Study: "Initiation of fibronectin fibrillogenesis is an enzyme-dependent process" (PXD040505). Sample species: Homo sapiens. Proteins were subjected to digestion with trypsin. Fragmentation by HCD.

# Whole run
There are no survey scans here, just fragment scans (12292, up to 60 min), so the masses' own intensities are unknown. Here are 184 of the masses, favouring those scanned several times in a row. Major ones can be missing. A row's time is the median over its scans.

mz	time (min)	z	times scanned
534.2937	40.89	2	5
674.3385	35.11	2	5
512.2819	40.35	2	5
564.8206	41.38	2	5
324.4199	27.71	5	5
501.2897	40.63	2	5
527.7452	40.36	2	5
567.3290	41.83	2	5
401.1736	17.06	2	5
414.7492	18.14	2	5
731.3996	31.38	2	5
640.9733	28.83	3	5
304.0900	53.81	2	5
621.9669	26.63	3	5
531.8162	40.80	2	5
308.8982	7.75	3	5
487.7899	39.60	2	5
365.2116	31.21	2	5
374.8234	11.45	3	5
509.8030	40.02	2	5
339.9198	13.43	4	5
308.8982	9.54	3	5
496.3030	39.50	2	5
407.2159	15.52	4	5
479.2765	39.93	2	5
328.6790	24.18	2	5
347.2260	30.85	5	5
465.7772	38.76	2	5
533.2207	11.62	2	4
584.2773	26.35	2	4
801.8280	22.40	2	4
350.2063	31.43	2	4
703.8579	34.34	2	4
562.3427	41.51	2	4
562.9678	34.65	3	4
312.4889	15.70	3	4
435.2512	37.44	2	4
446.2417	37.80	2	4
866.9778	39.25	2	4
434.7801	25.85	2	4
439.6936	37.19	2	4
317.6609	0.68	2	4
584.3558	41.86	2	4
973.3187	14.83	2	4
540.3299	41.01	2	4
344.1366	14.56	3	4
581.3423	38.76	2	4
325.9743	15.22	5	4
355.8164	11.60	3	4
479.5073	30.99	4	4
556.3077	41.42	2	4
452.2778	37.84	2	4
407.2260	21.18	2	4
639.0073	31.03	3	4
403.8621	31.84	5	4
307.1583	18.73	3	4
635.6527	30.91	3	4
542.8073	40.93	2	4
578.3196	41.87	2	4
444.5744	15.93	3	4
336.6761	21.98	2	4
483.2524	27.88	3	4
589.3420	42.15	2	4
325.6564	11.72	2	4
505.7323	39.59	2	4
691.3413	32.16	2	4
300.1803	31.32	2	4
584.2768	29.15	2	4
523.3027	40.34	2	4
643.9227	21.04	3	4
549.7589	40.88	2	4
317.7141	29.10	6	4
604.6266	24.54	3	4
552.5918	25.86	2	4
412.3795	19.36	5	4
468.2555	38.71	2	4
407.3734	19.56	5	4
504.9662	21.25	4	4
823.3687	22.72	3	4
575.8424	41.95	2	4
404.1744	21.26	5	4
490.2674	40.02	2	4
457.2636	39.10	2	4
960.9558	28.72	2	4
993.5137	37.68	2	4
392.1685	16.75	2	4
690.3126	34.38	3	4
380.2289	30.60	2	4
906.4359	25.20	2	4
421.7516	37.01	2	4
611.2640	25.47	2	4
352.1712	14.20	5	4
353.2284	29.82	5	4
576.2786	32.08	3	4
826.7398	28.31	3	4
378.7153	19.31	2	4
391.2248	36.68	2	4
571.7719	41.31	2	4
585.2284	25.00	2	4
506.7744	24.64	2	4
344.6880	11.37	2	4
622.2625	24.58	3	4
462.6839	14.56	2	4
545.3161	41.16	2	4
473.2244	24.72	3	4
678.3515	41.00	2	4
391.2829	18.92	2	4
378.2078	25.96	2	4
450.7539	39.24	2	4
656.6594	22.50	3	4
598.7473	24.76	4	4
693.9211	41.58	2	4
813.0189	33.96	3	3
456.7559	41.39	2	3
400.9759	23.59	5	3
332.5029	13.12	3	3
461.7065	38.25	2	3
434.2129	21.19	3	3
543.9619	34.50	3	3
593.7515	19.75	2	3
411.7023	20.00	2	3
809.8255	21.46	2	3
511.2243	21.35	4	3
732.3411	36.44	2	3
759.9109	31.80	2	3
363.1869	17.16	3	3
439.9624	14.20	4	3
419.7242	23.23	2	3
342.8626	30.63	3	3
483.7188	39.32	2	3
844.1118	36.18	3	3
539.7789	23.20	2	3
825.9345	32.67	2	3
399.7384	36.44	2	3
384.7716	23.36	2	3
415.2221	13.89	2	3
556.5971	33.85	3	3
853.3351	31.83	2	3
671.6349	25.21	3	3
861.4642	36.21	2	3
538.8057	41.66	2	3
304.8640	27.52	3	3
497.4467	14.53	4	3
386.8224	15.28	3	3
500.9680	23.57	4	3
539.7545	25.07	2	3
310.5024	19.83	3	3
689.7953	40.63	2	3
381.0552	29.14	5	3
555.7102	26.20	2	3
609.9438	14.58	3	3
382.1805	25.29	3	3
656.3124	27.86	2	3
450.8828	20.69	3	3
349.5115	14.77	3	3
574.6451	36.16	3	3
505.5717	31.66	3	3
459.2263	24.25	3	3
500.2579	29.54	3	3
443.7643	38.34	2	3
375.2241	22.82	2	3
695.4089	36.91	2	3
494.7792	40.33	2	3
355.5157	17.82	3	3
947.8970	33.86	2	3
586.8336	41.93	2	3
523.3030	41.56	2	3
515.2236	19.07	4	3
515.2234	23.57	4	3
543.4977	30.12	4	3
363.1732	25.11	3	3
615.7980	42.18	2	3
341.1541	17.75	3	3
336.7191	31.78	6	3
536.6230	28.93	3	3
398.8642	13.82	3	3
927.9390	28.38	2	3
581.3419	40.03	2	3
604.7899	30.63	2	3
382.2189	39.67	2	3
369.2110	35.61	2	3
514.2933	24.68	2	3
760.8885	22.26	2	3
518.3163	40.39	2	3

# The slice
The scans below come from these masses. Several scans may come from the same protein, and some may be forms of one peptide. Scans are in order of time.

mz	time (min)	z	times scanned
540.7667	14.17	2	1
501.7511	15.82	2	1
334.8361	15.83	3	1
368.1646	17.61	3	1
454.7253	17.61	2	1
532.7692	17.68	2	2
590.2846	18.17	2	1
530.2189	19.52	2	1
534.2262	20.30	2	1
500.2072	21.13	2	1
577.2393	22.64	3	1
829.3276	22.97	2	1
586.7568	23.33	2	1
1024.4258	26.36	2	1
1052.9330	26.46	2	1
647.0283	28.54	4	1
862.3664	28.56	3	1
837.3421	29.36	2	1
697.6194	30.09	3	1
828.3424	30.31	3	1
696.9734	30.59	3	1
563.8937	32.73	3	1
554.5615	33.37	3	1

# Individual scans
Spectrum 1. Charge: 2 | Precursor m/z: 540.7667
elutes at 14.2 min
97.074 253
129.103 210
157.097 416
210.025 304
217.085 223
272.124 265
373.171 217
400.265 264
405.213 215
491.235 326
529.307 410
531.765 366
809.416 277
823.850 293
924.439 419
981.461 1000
Proposed peptide: unknown

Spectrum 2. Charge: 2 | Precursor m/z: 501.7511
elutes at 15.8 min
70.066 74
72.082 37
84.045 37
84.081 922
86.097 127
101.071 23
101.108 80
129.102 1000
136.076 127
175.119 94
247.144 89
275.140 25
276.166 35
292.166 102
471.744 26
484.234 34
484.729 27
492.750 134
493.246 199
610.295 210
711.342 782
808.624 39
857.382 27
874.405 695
Proposed peptide: KYTGNTYR (confidence 99%)
Protein: Fibronectin (FN1, P02751)
Peak annotations:
84.081,Imm-K-NH3
101.108,a1
136.076,Imm-Y
175.119,y1
275.140,b2-NH3
292.166,b2
492.750,precursor-H2O++
493.246,precursor-NH3++
610.295,y5
711.342,y6
857.382,y7-NH3
874.405,y7

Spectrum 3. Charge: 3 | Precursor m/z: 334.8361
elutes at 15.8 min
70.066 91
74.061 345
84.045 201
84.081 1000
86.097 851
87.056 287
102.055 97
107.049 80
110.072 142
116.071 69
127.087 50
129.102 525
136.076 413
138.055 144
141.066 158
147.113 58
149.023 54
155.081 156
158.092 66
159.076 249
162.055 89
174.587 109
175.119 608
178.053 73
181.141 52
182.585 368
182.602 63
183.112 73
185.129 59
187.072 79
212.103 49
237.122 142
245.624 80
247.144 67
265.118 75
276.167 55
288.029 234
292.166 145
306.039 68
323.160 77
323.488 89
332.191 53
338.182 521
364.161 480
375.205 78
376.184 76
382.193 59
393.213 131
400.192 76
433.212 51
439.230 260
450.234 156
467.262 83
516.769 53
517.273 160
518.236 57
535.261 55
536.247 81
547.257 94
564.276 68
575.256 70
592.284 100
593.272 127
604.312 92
Proposed peptide: KYTGNTYR (confidence 99%)
Protein: Fibronectin (FN1, P02751)
Peak annotations:
74.061,Imm-T
84.081,Imm-K-NH3
87.056,Imm-N
136.076,Imm-Y
158.092,y1-NH3
175.119,y1
292.166,b2
338.182,y2
375.205,b3-H2O
376.184,b3-NH3
393.213,b3
433.212,b4-NH3
439.230,y3
450.234,b4
535.261,y4-H2O
536.247,y4-NH3
547.257,b5-NH3
564.276,b5
592.284,y5-H2O
593.272,y5-NH3

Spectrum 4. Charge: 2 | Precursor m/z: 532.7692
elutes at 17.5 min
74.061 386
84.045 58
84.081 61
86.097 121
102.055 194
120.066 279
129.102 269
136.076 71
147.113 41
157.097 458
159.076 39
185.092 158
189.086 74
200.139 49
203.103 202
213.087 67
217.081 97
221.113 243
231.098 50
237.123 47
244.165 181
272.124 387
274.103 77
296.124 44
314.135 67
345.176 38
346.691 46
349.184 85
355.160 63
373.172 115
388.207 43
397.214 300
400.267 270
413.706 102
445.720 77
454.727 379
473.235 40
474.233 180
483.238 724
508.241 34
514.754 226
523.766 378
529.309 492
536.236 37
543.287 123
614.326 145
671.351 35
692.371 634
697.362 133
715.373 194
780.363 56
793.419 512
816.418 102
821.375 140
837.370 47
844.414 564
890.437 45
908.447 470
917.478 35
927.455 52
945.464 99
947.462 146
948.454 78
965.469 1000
Proposed peptide: VGDTYERPK (confidence 99%)
Protein: Fibronectin (FN1, P02751)
Peak annotations:
74.061,Imm-T
84.045,Imm-E-H2O
84.081,Imm-K-NH3
102.055,Imm-E
129.102,a2
136.076,Imm-Y
147.113,y1
157.097,b2
189.086,internal-DT-CO
217.081,internal-DT
244.165,y2
272.124,b3
274.103,internal-GDT
345.176,a4
346.691,y5++
355.160,b4-H2O
373.172,b4
388.207,y6-H2O++
397.214,y6++
400.267,y3
445.720,y7-H2O++
454.727,y7++
474.233,y8-H2O++
483.238,y8++
508.241,a5
523.766,precursor-H2O++
529.309,y4
536.236,b5
692.371,y5
793.419,y6
821.375,b7
890.437,y7-H2O
908.447,y7
947.462,y8-H2O
965.469,y8

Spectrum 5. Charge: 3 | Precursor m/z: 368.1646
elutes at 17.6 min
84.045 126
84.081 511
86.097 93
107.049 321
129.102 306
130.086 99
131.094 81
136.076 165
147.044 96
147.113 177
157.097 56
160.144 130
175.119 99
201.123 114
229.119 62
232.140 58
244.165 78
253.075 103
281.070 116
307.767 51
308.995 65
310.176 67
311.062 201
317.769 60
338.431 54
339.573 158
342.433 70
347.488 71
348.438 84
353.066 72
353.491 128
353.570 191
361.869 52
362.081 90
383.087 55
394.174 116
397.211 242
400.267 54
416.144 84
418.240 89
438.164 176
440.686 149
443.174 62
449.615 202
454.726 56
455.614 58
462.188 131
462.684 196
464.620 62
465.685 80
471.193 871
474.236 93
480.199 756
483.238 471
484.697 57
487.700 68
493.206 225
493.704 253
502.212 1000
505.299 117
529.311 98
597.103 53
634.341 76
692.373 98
Relative to scan 4, this peptide measures about 37.95 Da heavier. Recurring here: scan 4's b2, y1, y2, y3, y4, y5 and y6++. Shifted by that mass, divided by the ion's charge: that scan's y8++ to 502.212.
Proposed peptide: VGDTYERPK with a calcium ion in place of two protons (+37.947 Da) (unlocalised) (confidence 90%)
Protein: Fibronectin (FN1, P02751)
Peak annotations:
84.045,Imm-E-H2O
84.081,Imm-K-NH3
129.102,a2
130.086,y1-NH3
136.076,Imm-Y
147.113,y1
157.097,b2
244.165,y2
397.211,y6++
400.267,y3
493.206,y8-H2O++
493.704,y8-H2O++ 13C
502.212,y8++
529.311,y4
692.373,y5

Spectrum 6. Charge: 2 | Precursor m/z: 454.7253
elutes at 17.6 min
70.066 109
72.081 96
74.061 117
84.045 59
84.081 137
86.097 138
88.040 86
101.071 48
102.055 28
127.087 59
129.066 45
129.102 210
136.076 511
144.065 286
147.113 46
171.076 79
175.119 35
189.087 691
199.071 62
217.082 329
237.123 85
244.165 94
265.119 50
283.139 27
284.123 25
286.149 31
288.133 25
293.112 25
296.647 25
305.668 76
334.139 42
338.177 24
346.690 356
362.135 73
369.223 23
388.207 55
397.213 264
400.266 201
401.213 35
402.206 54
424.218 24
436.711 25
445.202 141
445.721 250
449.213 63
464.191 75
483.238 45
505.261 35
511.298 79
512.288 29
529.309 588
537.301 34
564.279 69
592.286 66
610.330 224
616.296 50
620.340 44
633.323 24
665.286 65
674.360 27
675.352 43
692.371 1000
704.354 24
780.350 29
Against scan 4, the neutral mass is about 156.09 Da lighter. Recurring here: scan 4's y1, y2, y3, y4, y5, y5++ and y6++. Shifted by that mass: scan 4's b4 to 217.082 (b2 here), b7 to 665.286 (b5 here).
Proposed peptide: DTYERPK (confidence 99%)
Protein: Fibronectin (FN1, P02751)
Peak annotations:
70.066,Imm-P
74.061,Imm-T
84.045,Imm-E-H2O
84.081,Imm-K-NH3
88.040,a1
102.055,Imm-E
129.102,y1-H2O
136.076,Imm-Y
147.113,y1
189.087,a2
199.071,b2-H2O
217.082,b2
237.123,internal-TY-CO
244.165,y2
265.119,internal-TY
286.149,internal-ER
293.112,internal-YE
338.177,y5-NH3++
346.690,y5++
362.135,b3-H2O
388.207,y6-H2O++
397.213,y6++
400.266,y3
445.721,precursor-H2O++
449.213,internal-YER
511.298,y4-H2O
529.309,y4
665.286,b5
674.360,y5-H2O
692.371,y5

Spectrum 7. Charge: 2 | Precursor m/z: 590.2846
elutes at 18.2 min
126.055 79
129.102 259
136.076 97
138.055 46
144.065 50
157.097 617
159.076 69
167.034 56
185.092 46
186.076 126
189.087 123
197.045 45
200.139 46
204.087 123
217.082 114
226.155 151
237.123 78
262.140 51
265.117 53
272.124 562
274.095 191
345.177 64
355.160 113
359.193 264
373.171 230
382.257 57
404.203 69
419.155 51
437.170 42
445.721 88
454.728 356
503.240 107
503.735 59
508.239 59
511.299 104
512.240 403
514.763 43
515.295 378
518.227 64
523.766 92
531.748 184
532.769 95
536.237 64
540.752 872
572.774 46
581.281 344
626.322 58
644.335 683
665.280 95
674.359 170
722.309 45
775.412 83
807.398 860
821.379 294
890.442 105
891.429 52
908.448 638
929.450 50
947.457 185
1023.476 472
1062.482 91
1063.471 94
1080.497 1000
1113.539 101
Against scan 4, the neutral mass is about 115.03 Da heavier. Shared peaks include scan 4's b2, b3, b4, b5 and b7. Shifted by that mass: scan 4's y1 to 262.140 (y2 here), y2 to 359.193 (y3 here), y3 to 515.295 (y4 here), y4 to 644.335 (y5 here), y5 to 807.398 (y6 here).
Proposed peptide: VGDTYERPKD (confidence 99%)
Protein: Fibronectin (FN1, P02751)
Peak annotations:
129.102,a2
136.076,Imm-Y
157.097,b2
189.087,internal-DT-CO
217.082,internal-DT
226.155,internal-PK
237.123,internal-TY-CO
262.140,y2
265.117,internal-TY
272.124,b3
345.177,a4
355.160,b4-H2O
359.193,y3
373.171,b4
382.257,internal-RPK
404.203,y6++
437.170,internal-GDTY
445.721,y7-H2O++
454.728,y7++
503.240,y8-H2O++
508.239,a5
511.299,internal-ERPK
512.240,y8++
514.763,b9-H2O++
515.295,y4
518.227,b5-H2O
523.766,b9++
531.748,y9-H2O++
536.237,b5
540.752,y9++
581.281,precursor-H2O++
626.322,y5-H2O
644.335,y5
665.280,b6
807.398,y6
821.379,b7
890.442,y7-H2O
891.429,y7-NH3
908.448,y7
1023.476,y8
1062.482,y9-H2O
1063.471,y9-NH3
1080.497,y9

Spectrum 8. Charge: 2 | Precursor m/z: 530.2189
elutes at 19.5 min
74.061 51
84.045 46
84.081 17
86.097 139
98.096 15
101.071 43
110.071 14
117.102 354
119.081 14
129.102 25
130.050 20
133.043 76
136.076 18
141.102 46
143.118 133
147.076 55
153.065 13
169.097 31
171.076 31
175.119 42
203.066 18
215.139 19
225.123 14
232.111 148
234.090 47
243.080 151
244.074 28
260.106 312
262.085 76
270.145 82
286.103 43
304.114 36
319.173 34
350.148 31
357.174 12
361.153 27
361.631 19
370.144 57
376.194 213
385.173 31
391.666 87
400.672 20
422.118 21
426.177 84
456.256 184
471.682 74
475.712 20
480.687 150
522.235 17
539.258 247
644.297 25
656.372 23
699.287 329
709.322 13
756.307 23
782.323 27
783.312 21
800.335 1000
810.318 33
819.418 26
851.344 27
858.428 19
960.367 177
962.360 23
Proposed peptide: VC(+57.02)TC(+57.02)YGGSR (confidence 99%)
Protein: Fibronectin (FN1, P02751)
Peak annotations:
74.061,Imm-T
133.043,Imm-C(cam)
136.076,Imm-Y
175.119,y1
232.111,a2
234.090,internal-C(+57.02)T-CO
244.074,internal-C(+57.02)T-H2O
260.106,b2
262.085,internal-C(+57.02)T
319.173,y3
350.148,y6++
361.153,b3
376.194,y4
391.666,y7-H2O++
400.672,y7++
422.118,internal-C(+57.02)TC(+57.02)
471.682,y8-H2O++
480.687,y8++
522.235,y5-NH3
539.258,y5
699.287,y6
782.323,y7-H2O
783.312,y7-NH3
800.335,y7
960.367,y8

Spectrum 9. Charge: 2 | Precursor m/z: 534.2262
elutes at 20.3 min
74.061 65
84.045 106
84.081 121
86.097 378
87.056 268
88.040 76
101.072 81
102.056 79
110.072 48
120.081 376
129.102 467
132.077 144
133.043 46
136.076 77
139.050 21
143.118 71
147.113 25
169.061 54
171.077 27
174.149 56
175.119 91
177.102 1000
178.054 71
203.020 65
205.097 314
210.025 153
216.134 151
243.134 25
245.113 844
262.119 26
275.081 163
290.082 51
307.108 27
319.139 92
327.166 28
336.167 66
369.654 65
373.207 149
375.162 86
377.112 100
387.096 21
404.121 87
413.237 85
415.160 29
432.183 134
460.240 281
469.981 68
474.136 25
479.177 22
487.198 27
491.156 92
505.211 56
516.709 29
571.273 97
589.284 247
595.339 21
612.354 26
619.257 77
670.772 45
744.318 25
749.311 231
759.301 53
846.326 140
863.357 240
Proposed peptide: GFNC(+57.02)ESKPE (confidence 99%)
Protein: Fibronectin (FN1, P02751)
Peak annotations:
84.045,Imm-E-H2O
84.081,Imm-K-NH3
87.056,Imm-N
102.056,Imm-E
120.081,Imm-F
133.043,Imm-C(cam)
177.102,a2
205.097,b2
216.134,internal-SK
245.113,y2
262.119,internal-FN
275.081,internal-NC(+57.02)
290.082,internal-C(+57.02)E
319.139,b3
373.207,y3
375.162,y6++
377.112,internal-C(+57.02)ES
404.121,internal-NC(+57.02)E
432.183,y7++
460.240,y4
479.177,b4
491.156,internal-NC(+57.02)ES
505.211,internal-C(+57.02)ESK
571.273,y5-H2O
589.284,y5
749.311,y6
846.326,y7-NH3
863.357,y7

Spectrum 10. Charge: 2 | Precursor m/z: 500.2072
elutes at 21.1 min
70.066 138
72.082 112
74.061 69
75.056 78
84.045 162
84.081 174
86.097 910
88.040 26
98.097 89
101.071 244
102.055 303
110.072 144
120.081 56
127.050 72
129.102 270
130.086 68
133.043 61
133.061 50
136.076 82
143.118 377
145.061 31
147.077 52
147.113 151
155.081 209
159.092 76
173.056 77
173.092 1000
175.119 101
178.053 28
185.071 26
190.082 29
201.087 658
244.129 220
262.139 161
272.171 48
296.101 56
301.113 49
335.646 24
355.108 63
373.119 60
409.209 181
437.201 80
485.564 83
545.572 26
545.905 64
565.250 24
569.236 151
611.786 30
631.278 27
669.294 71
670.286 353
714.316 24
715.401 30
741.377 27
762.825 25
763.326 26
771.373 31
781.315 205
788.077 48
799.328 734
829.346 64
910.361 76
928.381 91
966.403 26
Proposed peptide: AEETC(+57.02)FDK (confidence 99%)
Protein: Fibronectin (FN1, P02751)
Peak annotations:
74.061,Imm-T
84.045,Imm-E-H2O
84.081,Imm-K-NH3
88.040,Imm-D
102.055,Imm-E
120.081,Imm-F
129.102,y1-H2O
130.086,y1-NH3
133.043,Imm-C(cam)
147.113,y1
173.092,a2
201.087,b2
244.129,y2-H2O
262.139,y2
335.646,y5++
409.209,y3
569.236,y4
670.286,y5
781.315,y6-H2O
799.328,y6
910.361,y7-H2O

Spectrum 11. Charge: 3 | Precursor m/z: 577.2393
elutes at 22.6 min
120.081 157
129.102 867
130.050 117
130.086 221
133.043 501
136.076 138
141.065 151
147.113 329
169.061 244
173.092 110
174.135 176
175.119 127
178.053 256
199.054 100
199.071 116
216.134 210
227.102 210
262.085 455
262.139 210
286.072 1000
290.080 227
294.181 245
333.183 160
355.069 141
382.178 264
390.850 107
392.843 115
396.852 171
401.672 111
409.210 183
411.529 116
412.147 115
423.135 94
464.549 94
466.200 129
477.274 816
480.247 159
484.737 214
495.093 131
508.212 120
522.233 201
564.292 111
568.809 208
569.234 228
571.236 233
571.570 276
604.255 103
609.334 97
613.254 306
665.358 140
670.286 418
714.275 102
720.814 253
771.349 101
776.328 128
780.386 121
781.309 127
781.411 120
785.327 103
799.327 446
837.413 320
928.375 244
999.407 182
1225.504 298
Compared with scan 10, the neutral mass is about 730.30 Da heavier. Shared peaks include scan 10's y1, y2, y3, y4, y5 and y6.
Proposed peptide: C(+57.02)ESKPEAEETC(+57.02)FDK (confidence 99%)
Protein: Fibronectin (FN1, P02751)
Peak annotations:
120.081,Imm-F
129.102,y1-H2O
130.086,y1-NH3
133.043,a1
147.113,y1
216.134,internal-SK
227.102,internal-PE
262.085,a2
262.139,y2
290.080,b2
401.672,b7++
409.210,y3
423.135,internal-C(+57.02)FD
466.200,b8++
569.234,y4
571.236,precursor-H2O+++
571.570,precursor-NH3+++
604.255,y10-H2O++
613.254,y10++
670.286,y5
714.275,b6-NH3
720.814,y12++
776.328,y13-H2O++
781.309,y6-H2O
785.327,y13++
799.327,y6
928.375,y7
999.407,y8
1225.504,y10

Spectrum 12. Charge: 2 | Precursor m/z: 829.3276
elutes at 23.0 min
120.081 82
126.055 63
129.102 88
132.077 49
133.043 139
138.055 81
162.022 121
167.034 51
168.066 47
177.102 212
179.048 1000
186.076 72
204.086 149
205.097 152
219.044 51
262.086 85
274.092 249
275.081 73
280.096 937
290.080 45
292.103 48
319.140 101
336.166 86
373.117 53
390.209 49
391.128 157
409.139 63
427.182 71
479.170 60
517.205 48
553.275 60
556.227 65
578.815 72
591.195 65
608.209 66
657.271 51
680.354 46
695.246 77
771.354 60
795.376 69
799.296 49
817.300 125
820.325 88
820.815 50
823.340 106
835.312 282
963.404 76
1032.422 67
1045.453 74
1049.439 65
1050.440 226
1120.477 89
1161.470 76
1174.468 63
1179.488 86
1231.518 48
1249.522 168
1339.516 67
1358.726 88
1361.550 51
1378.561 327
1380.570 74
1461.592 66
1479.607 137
Relative to scan 9, this peptide measures about 590.20 Da heavier. Recurring here: scan 9's b2, b3 and b4. Moved by the same mass: scan 9's y2 to 835.312 (y7 here), y3 to 963.404 (y8 here), y4 to 1050.440 (y9 here), y5 to 1179.488 (y10 here), y6 to 1339.516 (y11 here).
Proposed peptide: GFNC(+57.02)ESKPEAEETC(+57.02) (confidence 99%)
Protein: Fibronectin (FN1, P02751)
Peak annotations:
120.081,Imm-F
133.043,Imm-C(cam)
177.102,a2
179.048,y1
205.097,b2
262.086,y2-H2O
275.081,internal-NC(+57.02)
280.096,y2
290.080,internal-C(+57.02)E
319.140,b3
391.128,y3-H2O
409.139,y3
427.182,internal-PEAE
479.170,b4
517.205,y9-NH3++
556.227,internal-PEAEE
608.209,b5
657.271,internal-PEAEET
695.246,b6
817.300,y7-H2O
820.325,precursor-H2O++
820.815,precursor-NH3++
823.340,b7
835.312,y7
963.404,y8
1049.439,b9
1050.440,y9
1120.477,b10
1161.470,y10-H2O
1179.488,y10
1249.522,b11
1339.516,y11
1378.561,b12
1461.592,b13-H2O
1479.607,b13

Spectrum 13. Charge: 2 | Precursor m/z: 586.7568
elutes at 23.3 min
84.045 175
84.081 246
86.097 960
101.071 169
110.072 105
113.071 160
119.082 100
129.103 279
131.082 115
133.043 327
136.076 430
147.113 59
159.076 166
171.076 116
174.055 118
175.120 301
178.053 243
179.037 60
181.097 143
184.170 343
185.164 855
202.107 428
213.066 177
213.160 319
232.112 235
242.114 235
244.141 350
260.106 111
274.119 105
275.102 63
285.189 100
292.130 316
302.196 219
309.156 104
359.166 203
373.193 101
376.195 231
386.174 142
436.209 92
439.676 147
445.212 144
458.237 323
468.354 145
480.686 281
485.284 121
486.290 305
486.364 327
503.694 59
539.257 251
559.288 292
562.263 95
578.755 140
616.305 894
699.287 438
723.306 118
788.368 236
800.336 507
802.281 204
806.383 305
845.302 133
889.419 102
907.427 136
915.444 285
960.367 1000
Compared with scan 8, this peptide measures about 113.08 Da heavier. Shared peaks include that scan's y1, y4, y5, y6, y7, y8 and y8++.
Proposed peptide: LVC(+57.02)TC(+57.02)YGGSR (confidence 90%)
Protein: Fibronectin (FN1, P02751)
Peak annotations:
86.097,Imm-L/I
133.043,Imm-C(cam)
136.076,Imm-Y
175.120,y1
185.164,a2
213.160,b2
244.141,y2-H2O
359.166,y4-NH3
373.193,b3
376.195,y4
480.686,y8++
539.257,y5
699.287,y6
800.336,y7
960.367,y8

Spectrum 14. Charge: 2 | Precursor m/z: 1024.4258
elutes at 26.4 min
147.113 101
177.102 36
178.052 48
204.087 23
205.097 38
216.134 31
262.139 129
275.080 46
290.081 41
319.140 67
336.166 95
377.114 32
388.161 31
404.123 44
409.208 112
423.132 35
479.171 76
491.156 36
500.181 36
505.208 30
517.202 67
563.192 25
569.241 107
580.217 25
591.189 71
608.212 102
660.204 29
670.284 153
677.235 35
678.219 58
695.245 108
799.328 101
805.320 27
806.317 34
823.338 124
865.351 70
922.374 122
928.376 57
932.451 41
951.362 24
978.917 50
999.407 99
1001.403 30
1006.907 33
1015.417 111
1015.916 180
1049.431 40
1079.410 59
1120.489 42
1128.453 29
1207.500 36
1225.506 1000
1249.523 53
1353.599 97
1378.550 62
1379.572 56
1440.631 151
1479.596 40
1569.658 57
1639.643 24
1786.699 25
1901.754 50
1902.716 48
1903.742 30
Compared with scan 11, this peptide measures about 318.14 Da heavier. The peaks in common include scan 11's y2, y3, y4, y5, y6, y7, y8 and y10. Moved by the same mass: scan 11's b2 to 608.212 (b5 here).
Proposed peptide: GFNC(+57.02)ESKPEAEETC(+57.02)FDK (confidence 99%)
Protein: Fibronectin (FN1, P02751)
Peak annotations:
147.113,y1
177.102,a2
205.097,b2
216.134,internal-SK
262.139,y2
275.080,internal-NC(+57.02)
290.081,internal-C(+57.02)E
319.140,b3
377.114,internal-C(+57.02)ES
404.123,internal-NC(+57.02)E
409.208,y3
423.132,internal-C(+57.02)FD
479.171,b4
491.156,internal-NC(+57.02)ES
505.208,internal-C(+57.02)ESK
569.241,y4
580.217,a5
591.189,b5-NH3
608.212,b5
670.284,y5
677.235,b6-H2O
678.219,b6-NH3
695.245,b6
799.328,y6
805.320,b7-H2O
806.317,b7-NH3
823.338,b7
865.351,y14++
922.374,y15++
928.376,y7
951.362,b16++
999.407,y8
1015.417,precursor-H2O++
1015.916,precursor-NH3++
1049.431,b9
1120.489,b10
1128.453,y9
1207.500,y10-H2O
1225.506,y10
1249.523,b11
1353.599,y11
1378.550,b12
1440.631,y12
1479.596,b13
1569.658,y13
1639.643,b14
1786.699,b15
1901.754,b16

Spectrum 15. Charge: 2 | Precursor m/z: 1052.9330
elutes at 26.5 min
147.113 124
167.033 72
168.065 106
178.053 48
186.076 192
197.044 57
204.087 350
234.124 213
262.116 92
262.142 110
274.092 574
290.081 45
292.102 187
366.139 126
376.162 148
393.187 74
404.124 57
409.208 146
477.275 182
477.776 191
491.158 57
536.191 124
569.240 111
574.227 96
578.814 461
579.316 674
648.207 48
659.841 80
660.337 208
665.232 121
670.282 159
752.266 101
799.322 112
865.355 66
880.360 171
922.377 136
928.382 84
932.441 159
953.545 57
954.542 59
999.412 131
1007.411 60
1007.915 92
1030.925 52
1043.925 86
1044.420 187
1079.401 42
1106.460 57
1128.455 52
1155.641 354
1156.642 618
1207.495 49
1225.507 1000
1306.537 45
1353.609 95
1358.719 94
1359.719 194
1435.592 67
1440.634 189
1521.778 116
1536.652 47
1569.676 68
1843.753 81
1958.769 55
Relative to scan 14, this peptide measures about 57.01 Da heavier. Shared peaks include scan 14's y7, y8, y9, y10, y11, y12, y13 and y14++. Moved by the same mass: that scan's b2 to 262.116, b3 to 376.162, b4 to 536.191, b5 to 665.232, b6 to 752.266.
Proposed peptide: (+57.02)-GFNC(+57.02)ESKPEAEETC(+57.02)FDK (confidence 70%) or anything else (confidence 30%)
Protein: Fibronectin (FN1, P02751), if the peptide is right
Peak annotations:
147.113,y1
234.124,a2
262.116,b2
262.142,y2
290.081,internal-C(+57.02)E
376.162,b3
404.124,internal-NC(+57.02)E
409.208,y3
491.158,internal-NC(+57.02)ES
536.191,b4
569.240,y4
648.207,b5-NH3
665.232,b5
670.282,y5
752.266,b6
799.322,y6
865.355,y14++
880.360,b7
922.377,b15++
928.382,y7
999.412,y8
1043.925,precursor-H2O++
1044.420,precursor-NH3++
1106.460,b9
1128.455,y9
1207.495,y10-H2O
1225.507,y10
1306.537,b11
1353.609,y11
1435.592,b12
1440.634,y12
1536.652,b13
1569.676,y13
1843.753,b15
1958.769,b16

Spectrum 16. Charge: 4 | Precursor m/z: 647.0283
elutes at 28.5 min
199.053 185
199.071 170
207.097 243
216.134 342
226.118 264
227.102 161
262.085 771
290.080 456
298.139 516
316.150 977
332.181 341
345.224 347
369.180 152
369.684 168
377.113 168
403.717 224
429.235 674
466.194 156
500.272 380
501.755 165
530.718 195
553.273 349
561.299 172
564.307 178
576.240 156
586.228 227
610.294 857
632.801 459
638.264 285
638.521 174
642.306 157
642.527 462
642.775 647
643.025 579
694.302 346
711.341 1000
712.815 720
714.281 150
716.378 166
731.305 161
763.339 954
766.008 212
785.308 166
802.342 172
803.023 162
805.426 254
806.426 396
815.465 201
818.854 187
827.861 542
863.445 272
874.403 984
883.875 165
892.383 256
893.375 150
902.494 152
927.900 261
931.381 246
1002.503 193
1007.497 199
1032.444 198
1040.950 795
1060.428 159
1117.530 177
Against scan 11, the neutral mass is about 855.39 Da heavier. Recurring here: that scan's b2 and b8++. Shifted by that mass, divided by the ion's charge: scan 11's y1 to 1002.503 (y8 here), y2 to 1117.530 (y9 here), y10++ to 1040.950 (y17++ here).
Proposed peptide: C(+57.02)ESKPEAEETC(+57.02)FDKYTGNTYR (confidence 99%)
Protein: Fibronectin (FN1, P02751)
Peak annotations:
216.134,internal-SK
227.102,internal-PE
262.085,a2
290.080,b2
298.139,internal-PEA
377.113,b3
466.194,b8++
501.755,y8++
530.718,b9++
553.273,y4
610.294,y5
632.801,y10++
642.527,precursor-H2O++++
642.775,precursor-NH3++++
643.025,precursor-NH3++++ 13C
694.302,y17+++
711.341,y6
712.815,y11++
714.281,b6-NH3
731.305,b6
763.339,y12++
766.008,y19+++
785.308,b7-NH3
802.342,b7
818.854,y13-H2O++
827.861,y13++
874.403,y7
883.875,y14-NH3++
892.383,y14++
927.900,y15++
931.381,b8
1002.503,y8
1032.444,y17-NH3++
1040.950,y17++
1060.428,b9
1117.530,y9

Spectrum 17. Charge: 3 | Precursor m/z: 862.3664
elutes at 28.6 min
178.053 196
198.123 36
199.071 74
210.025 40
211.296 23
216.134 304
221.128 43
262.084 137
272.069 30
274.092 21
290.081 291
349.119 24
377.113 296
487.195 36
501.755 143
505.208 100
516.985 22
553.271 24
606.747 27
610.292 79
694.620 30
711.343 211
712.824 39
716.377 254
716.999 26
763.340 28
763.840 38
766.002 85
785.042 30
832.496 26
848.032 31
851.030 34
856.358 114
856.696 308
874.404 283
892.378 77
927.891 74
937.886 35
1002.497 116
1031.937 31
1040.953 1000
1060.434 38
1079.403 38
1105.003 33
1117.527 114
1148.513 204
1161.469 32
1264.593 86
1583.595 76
The same neutral mass as scan 16, in a different charge state and at about the same time. Recurring here: that scan's y8, y8++, y9, y11++, y12++, y14++, y15++ and y17++.
Proposed peptide: C(+57.02)ESKPEAEETC(+57.02)FDKYTGNTYR (confidence 99%)
Protein: Fibronectin (FN1, P02751)
Peak annotations:
198.123,internal-SK-H2O
216.134,internal-SK
262.084,a2
272.069,b2-H2O
290.081,b2
349.119,a3
377.113,b3
487.195,b4-H2O
501.755,y8++
505.208,b4
553.271,y4
610.292,y5
711.343,y6
712.824,y11++
763.340,y12++
763.840,y12++ 13C
856.358,b14++
856.696,precursor-NH3+++
874.404,y7
892.378,y14++
927.891,y15++
937.886,b15++
1002.497,y8
1031.937,y17-H2O++
1040.953,y17++
1060.434,b9
1105.003,y18++
1117.527,y9
1148.513,y19++
1161.469,b10
1264.593,y10
1583.595,b13

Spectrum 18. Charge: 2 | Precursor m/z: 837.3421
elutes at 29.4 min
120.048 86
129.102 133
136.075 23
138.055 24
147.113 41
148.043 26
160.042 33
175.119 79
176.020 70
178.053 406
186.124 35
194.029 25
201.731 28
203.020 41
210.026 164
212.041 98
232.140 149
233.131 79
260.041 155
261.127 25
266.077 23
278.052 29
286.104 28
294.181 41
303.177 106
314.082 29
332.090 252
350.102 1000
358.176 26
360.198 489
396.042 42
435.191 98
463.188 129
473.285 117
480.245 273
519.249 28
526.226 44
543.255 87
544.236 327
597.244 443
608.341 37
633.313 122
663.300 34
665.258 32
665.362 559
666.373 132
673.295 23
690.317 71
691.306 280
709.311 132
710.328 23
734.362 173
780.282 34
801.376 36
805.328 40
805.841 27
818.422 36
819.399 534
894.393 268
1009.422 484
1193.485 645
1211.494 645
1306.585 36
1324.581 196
Proposed peptide: DSM(+15.99)IW(+15.99)DC(+57.02)TC(+57.02)IGAGR (confidence 90%)
Protein: Fibronectin (FN1, P02751)
Peak annotations:
175.119,y1
232.140,y2
233.131,internal-M(+15.99)I-CO
261.127,internal-M(+15.99)I
286.104,b3-CH4SO
303.177,y3
332.090,b3-H2O
350.102,b3
360.198,y4
435.191,a4
463.188,b4
473.285,y5
597.244,y10-H2O++
633.313,y6
665.258,b5
734.362,y7
780.282,b6
894.393,y8
1009.422,y9
1193.485,y10-H2O
1211.494,y10
1306.585,y11-H2O
1324.581,y11

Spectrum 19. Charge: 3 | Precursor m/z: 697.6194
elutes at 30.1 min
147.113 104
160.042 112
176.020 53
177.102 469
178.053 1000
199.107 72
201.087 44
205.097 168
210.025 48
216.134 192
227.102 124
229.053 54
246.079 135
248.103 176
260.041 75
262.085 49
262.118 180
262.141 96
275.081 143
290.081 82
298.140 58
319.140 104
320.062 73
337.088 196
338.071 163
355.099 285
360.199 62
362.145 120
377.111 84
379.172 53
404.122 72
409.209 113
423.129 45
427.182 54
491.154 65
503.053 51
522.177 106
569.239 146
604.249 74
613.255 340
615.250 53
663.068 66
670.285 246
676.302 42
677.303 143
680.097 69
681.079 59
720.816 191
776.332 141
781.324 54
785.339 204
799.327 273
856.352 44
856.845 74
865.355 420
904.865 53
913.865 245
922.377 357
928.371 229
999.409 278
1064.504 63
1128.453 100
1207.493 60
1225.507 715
Compared with scan 14, the neutral mass is about 43.00 Da heavier. The peaks in common include that scan's y5, y6, y7, y8, y9, y10, y14++ and y15++. Moved by the same mass: that scan's b2 to 248.103, b3 to 362.145, b4 to 522.177.
Proposed peptide: (+43.01)-GFNC(+57.02)ESKPEAEETC(+57.02)FDK (confidence 85%) or anything else (confidence 15%)
Protein: Fibronectin (FN1, P02751)
Peak annotations:
147.113,y1
199.107,internal-PE-CO
201.087,internal-EA
216.134,internal-SK
227.102,internal-PE
248.103,b2
262.085,internal-TC(+57.02)
262.118,internal-FN
262.141,y2
275.081,internal-NC(+57.02)
290.081,internal-C(+57.02)E
298.140,internal-PEA
362.145,b3
377.111,internal-C(+57.02)ES
404.122,internal-NC(+57.02)E
409.209,y3
427.182,internal-PEAE
491.154,internal-NC(+57.02)ES
522.177,b4
569.239,y4
604.249,y10-H2O++
613.255,y10++
615.250,y15+++
670.285,y5
677.303,y11++
720.816,y12++
776.332,y13-H2O++
781.324,y6-H2O
785.339,y13++
799.327,y6
856.352,y14-H2O++
856.845,y14-NH3++
865.355,y14++
913.865,y15-NH3++
922.377,y15++
928.371,y7
999.409,y8
1128.453,y9
1207.493,y10-H2O
1225.507,y10

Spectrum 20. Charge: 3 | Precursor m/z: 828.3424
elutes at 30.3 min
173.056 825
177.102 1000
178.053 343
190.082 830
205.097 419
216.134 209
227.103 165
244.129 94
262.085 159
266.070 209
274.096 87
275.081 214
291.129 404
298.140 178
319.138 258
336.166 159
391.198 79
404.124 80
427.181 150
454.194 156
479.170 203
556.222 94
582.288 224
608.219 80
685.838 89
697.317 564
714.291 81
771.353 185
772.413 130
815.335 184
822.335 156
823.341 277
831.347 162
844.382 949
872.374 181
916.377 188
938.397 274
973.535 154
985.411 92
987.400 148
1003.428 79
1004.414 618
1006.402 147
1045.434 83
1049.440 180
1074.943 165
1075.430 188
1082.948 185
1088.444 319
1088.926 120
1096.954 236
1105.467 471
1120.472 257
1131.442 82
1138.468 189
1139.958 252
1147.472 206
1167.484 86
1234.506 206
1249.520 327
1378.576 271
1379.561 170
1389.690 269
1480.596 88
Compared with scan 14, the neutral mass is about 435.17 Da heavier. The peaks in common include scan 14's b3, b4, b5, b7, b9, b10, b11 and b12. Shifted by that mass: that scan's y1 to 582.288 (y5 here), y2 to 697.317 (y6 here), y3 to 844.382 (y7 here), y4 to 1004.414 (y8 here), y5 to 1105.467 (y9 here).
Proposed peptide: GFNC(+57.02)ESKPEAEETC(+57.02)FDKYTGN (confidence 99%)
Protein: Fibronectin (FN1, P02751)
Peak annotations:
173.056,y2-NH3
177.102,a2
190.082,y2
205.097,b2
216.134,internal-SK
227.103,internal-PE
244.129,internal-DK
262.085,internal-TC(+57.02)
275.081,internal-NC(+57.02)
291.129,y3
298.140,internal-PEA
319.138,b3
391.198,internal-FDK
404.124,internal-NC(+57.02)E
427.181,internal-PEAE
454.194,y4
479.170,b4
556.222,internal-PEAEE
582.288,y5
608.219,b5
697.317,y6
822.335,precursor-H2O+++
823.341,b7
844.382,y7
938.397,y16++
987.400,y8-NH3
1004.414,y8
1006.402,b17-H2O++
1049.440,b9
1082.948,y18++
1088.444,y9-NH3
1096.954,b18++
1105.467,y9
1120.472,b10
1131.442,y19-NH3++
1138.468,b19-H2O++
1139.958,y19++
1147.472,b19++
1167.484,b20-NH3++
1234.506,y10
1249.520,b11
1378.576,b12

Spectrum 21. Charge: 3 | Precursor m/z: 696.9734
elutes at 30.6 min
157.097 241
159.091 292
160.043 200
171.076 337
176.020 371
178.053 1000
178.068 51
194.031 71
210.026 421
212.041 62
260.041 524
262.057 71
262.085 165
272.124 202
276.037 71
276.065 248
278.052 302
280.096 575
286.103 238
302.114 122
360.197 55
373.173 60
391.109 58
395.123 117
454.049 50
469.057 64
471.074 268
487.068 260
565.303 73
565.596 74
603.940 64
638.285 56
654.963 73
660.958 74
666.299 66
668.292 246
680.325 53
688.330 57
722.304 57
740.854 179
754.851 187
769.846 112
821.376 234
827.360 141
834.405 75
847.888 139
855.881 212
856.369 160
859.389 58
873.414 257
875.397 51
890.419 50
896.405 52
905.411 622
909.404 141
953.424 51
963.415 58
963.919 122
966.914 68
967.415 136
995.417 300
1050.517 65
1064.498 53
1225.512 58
Relative to scan 7, the neutral mass is about 909.34 Da heavier. Recurring here: scan 7's b2, b3, b4 and b7. Shifted by that mass, divided by the ion's charge: that scan's y7++ to 909.404 (y14++ here), y8++ to 966.914 (y15++ here), y9++ to 995.417 (y16++ here).
Proposed peptide: VGDTYERPKDSM(+15.99)IWDC(+57.02)T (confidence 80%) or VGDTYERP(+15.99)KDSMIWDC(+57.02)T (confidence 15%)
Positional isomers that this scan does not fully resolve.
Protein: Fibronectin (FN1, P02751)
Peak annotations (top candidate):
157.097,b2
159.091,Imm-W
262.085,y2-H2O
272.124,b3
280.096,y2
373.173,b4
395.123,y3
688.330,internal-PKDSM(+15.99)I
754.851,b13++
821.376,b7
847.888,b14++
896.405,b15-H2O++
905.411,b15++
909.404,y14++
963.415,y16-CH4SO++
963.919,y16-CH4SO++ 13C
966.914,y15++
967.415,y15++ 13C
995.417,y16++

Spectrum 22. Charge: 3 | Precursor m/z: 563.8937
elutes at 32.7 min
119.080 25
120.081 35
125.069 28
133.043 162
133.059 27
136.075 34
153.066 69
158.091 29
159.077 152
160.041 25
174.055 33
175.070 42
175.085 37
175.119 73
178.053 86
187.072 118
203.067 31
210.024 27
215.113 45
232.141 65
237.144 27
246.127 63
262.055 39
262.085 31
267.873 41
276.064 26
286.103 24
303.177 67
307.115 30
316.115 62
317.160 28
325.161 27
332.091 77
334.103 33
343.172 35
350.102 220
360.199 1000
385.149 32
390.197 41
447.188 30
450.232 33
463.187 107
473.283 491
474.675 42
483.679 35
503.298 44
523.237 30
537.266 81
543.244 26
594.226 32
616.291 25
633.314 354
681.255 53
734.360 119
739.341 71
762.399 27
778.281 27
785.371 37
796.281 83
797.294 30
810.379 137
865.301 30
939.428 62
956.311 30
Against scan 18, the neutral mass is about 15.99 Da heavier. The peaks in common include that scan's b4, y1, y2, y3, y4, y5, y6 and y7. Moved by the same mass: that scan's b5 to 681.255, b6 to 796.281.
Proposed peptide: DSM(+15.99)IW(+31.99)DC(+57.02)TC(+57.02)IGAGR (confidence 90%)
Protein: Fibronectin (FN1, P02751)
Peak annotations:
133.043,Imm-C(cam)
158.091,y1-NH3
175.070,a2
175.119,y1
203.067,b2
215.113,y2-NH3
232.141,y2
237.144,y5++
262.085,internal-C(+57.02)T
276.064,internal-DC(+57.02)
286.103,b3-CH4SO
303.177,y3
317.160,y6++
332.091,b3-H2O
334.103,internal-W(+31.99)D
343.172,y4-NH3
350.102,b3
360.199,y4
447.188,internal-IW(+31.99)D
463.187,b4
473.283,y5
594.226,internal-M(+15.99)IW(+31.99)D
616.291,y6-NH3
633.314,y6
681.255,b5
734.360,y7
796.281,b6
956.311,b7

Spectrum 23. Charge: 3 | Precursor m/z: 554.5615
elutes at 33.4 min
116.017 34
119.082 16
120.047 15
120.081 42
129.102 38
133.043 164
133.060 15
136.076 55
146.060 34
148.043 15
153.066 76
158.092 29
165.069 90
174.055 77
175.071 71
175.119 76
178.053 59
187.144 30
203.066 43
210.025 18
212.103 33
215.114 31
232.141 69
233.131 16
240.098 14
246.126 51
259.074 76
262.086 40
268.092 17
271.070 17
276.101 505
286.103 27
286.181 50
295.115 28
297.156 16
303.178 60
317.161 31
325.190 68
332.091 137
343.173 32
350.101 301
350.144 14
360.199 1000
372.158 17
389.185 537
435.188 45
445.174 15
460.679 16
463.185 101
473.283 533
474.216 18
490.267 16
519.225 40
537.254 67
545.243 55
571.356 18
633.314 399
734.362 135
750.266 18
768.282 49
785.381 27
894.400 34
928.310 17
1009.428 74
Relative to scan 18, this peptide measures about 12.01 Da lighter. The peaks in common include scan 18's y2, y3, y4, y5, y6, y7, y8 and y9. Shifted by that mass: scan 18's b6 to 768.282.
Proposed peptide: DSM(+15.99)IW(+3.99)DC(+57.02)TC(+57.02)IGAGR (confidence 90%)
Protein: Fibronectin (FN1, P02751)
Peak annotations:
133.043,Imm-C(cam)
158.092,y1-NH3
175.071,a2
175.119,y1
203.066,b2
215.114,y2-NH3
232.141,y2
262.086,internal-C(+57.02)T
286.103,b3-CH4SO
303.178,y3
317.161,y6++
332.091,b3-H2O
343.173,y4-NH3
350.101,b3
360.199,y4
435.188,a4
445.174,b4-H2O
463.185,b4
473.283,y5
633.314,y6
734.362,y7
768.282,b6
894.400,y8
928.310,b7
1009.428,y9

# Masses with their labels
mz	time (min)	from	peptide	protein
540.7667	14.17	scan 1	unassigned	-
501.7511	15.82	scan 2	KYTGNTYR	FN1
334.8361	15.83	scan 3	KYTGNTYR	FN1
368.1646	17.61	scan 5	VGDTYERPK, carrying a calcium ion in place of two protons (+37.947 Da) at an undetermined site	FN1
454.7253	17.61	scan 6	DTYERPK	FN1
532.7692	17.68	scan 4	VGDTYERPK	FN1
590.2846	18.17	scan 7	VGDTYERPKD	FN1
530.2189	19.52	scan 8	VC(+57.02)TC(+57.02)YGGSR	FN1
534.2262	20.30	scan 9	GFNC(+57.02)ESKPE	FN1
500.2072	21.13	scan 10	AEETC(+57.02)FDK	FN1
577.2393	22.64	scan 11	C(+57.02)ESKPEAEETC(+57.02)FDK	FN1
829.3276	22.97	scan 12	GFNC(+57.02)ESKPEAEETC(+57.02)	FN1
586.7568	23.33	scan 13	LVC(+57.02)TC(+57.02)YGGSR	FN1
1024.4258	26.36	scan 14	GFNC(+57.02)ESKPEAEETC(+57.02)FDK	FN1
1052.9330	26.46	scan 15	(+57.02)-GFNC(+57.02)ESKPEAEETC(+57.02)FDK (uncertain)	FN1, if the peptide is right
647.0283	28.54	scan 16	C(+57.02)ESKPEAEETC(+57.02)FDKYTGNTYR	FN1
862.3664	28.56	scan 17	C(+57.02)ESKPEAEETC(+57.02)FDKYTGNTYR	FN1
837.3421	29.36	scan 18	DSM(+15.99)IW(+15.99)DC(+57.02)TC(+57.02)IGAGR	FN1
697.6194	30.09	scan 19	(+43.01)-GFNC(+57.02)ESKPEAEETC(+57.02)FDK	FN1
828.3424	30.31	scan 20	GFNC(+57.02)ESKPEAEETC(+57.02)FDKYTGN	FN1
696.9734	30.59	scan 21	VGDTYERPKDSM(+15.99)IWDC(+57.02)T (site uncertain)	FN1
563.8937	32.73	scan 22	DSM(+15.99)IW(+31.99)DC(+57.02)TC(+57.02)IGAGR	FN1
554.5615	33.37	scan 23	DSM(+15.99)IW(+3.99)DC(+57.02)TC(+57.02)IGAGR	FN1

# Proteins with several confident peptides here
- Scans 2, 3, 4, 5, 6, 7, 8, 9, 10, 11, 12, 13, 14, 16, 17, 18, 19, 20, 21, 22 and 23: 15 peptides of Fibronectin (FN1, P02751). These scans cover residues 74-130 of its 2477 residues. Scan 15 may belong here too.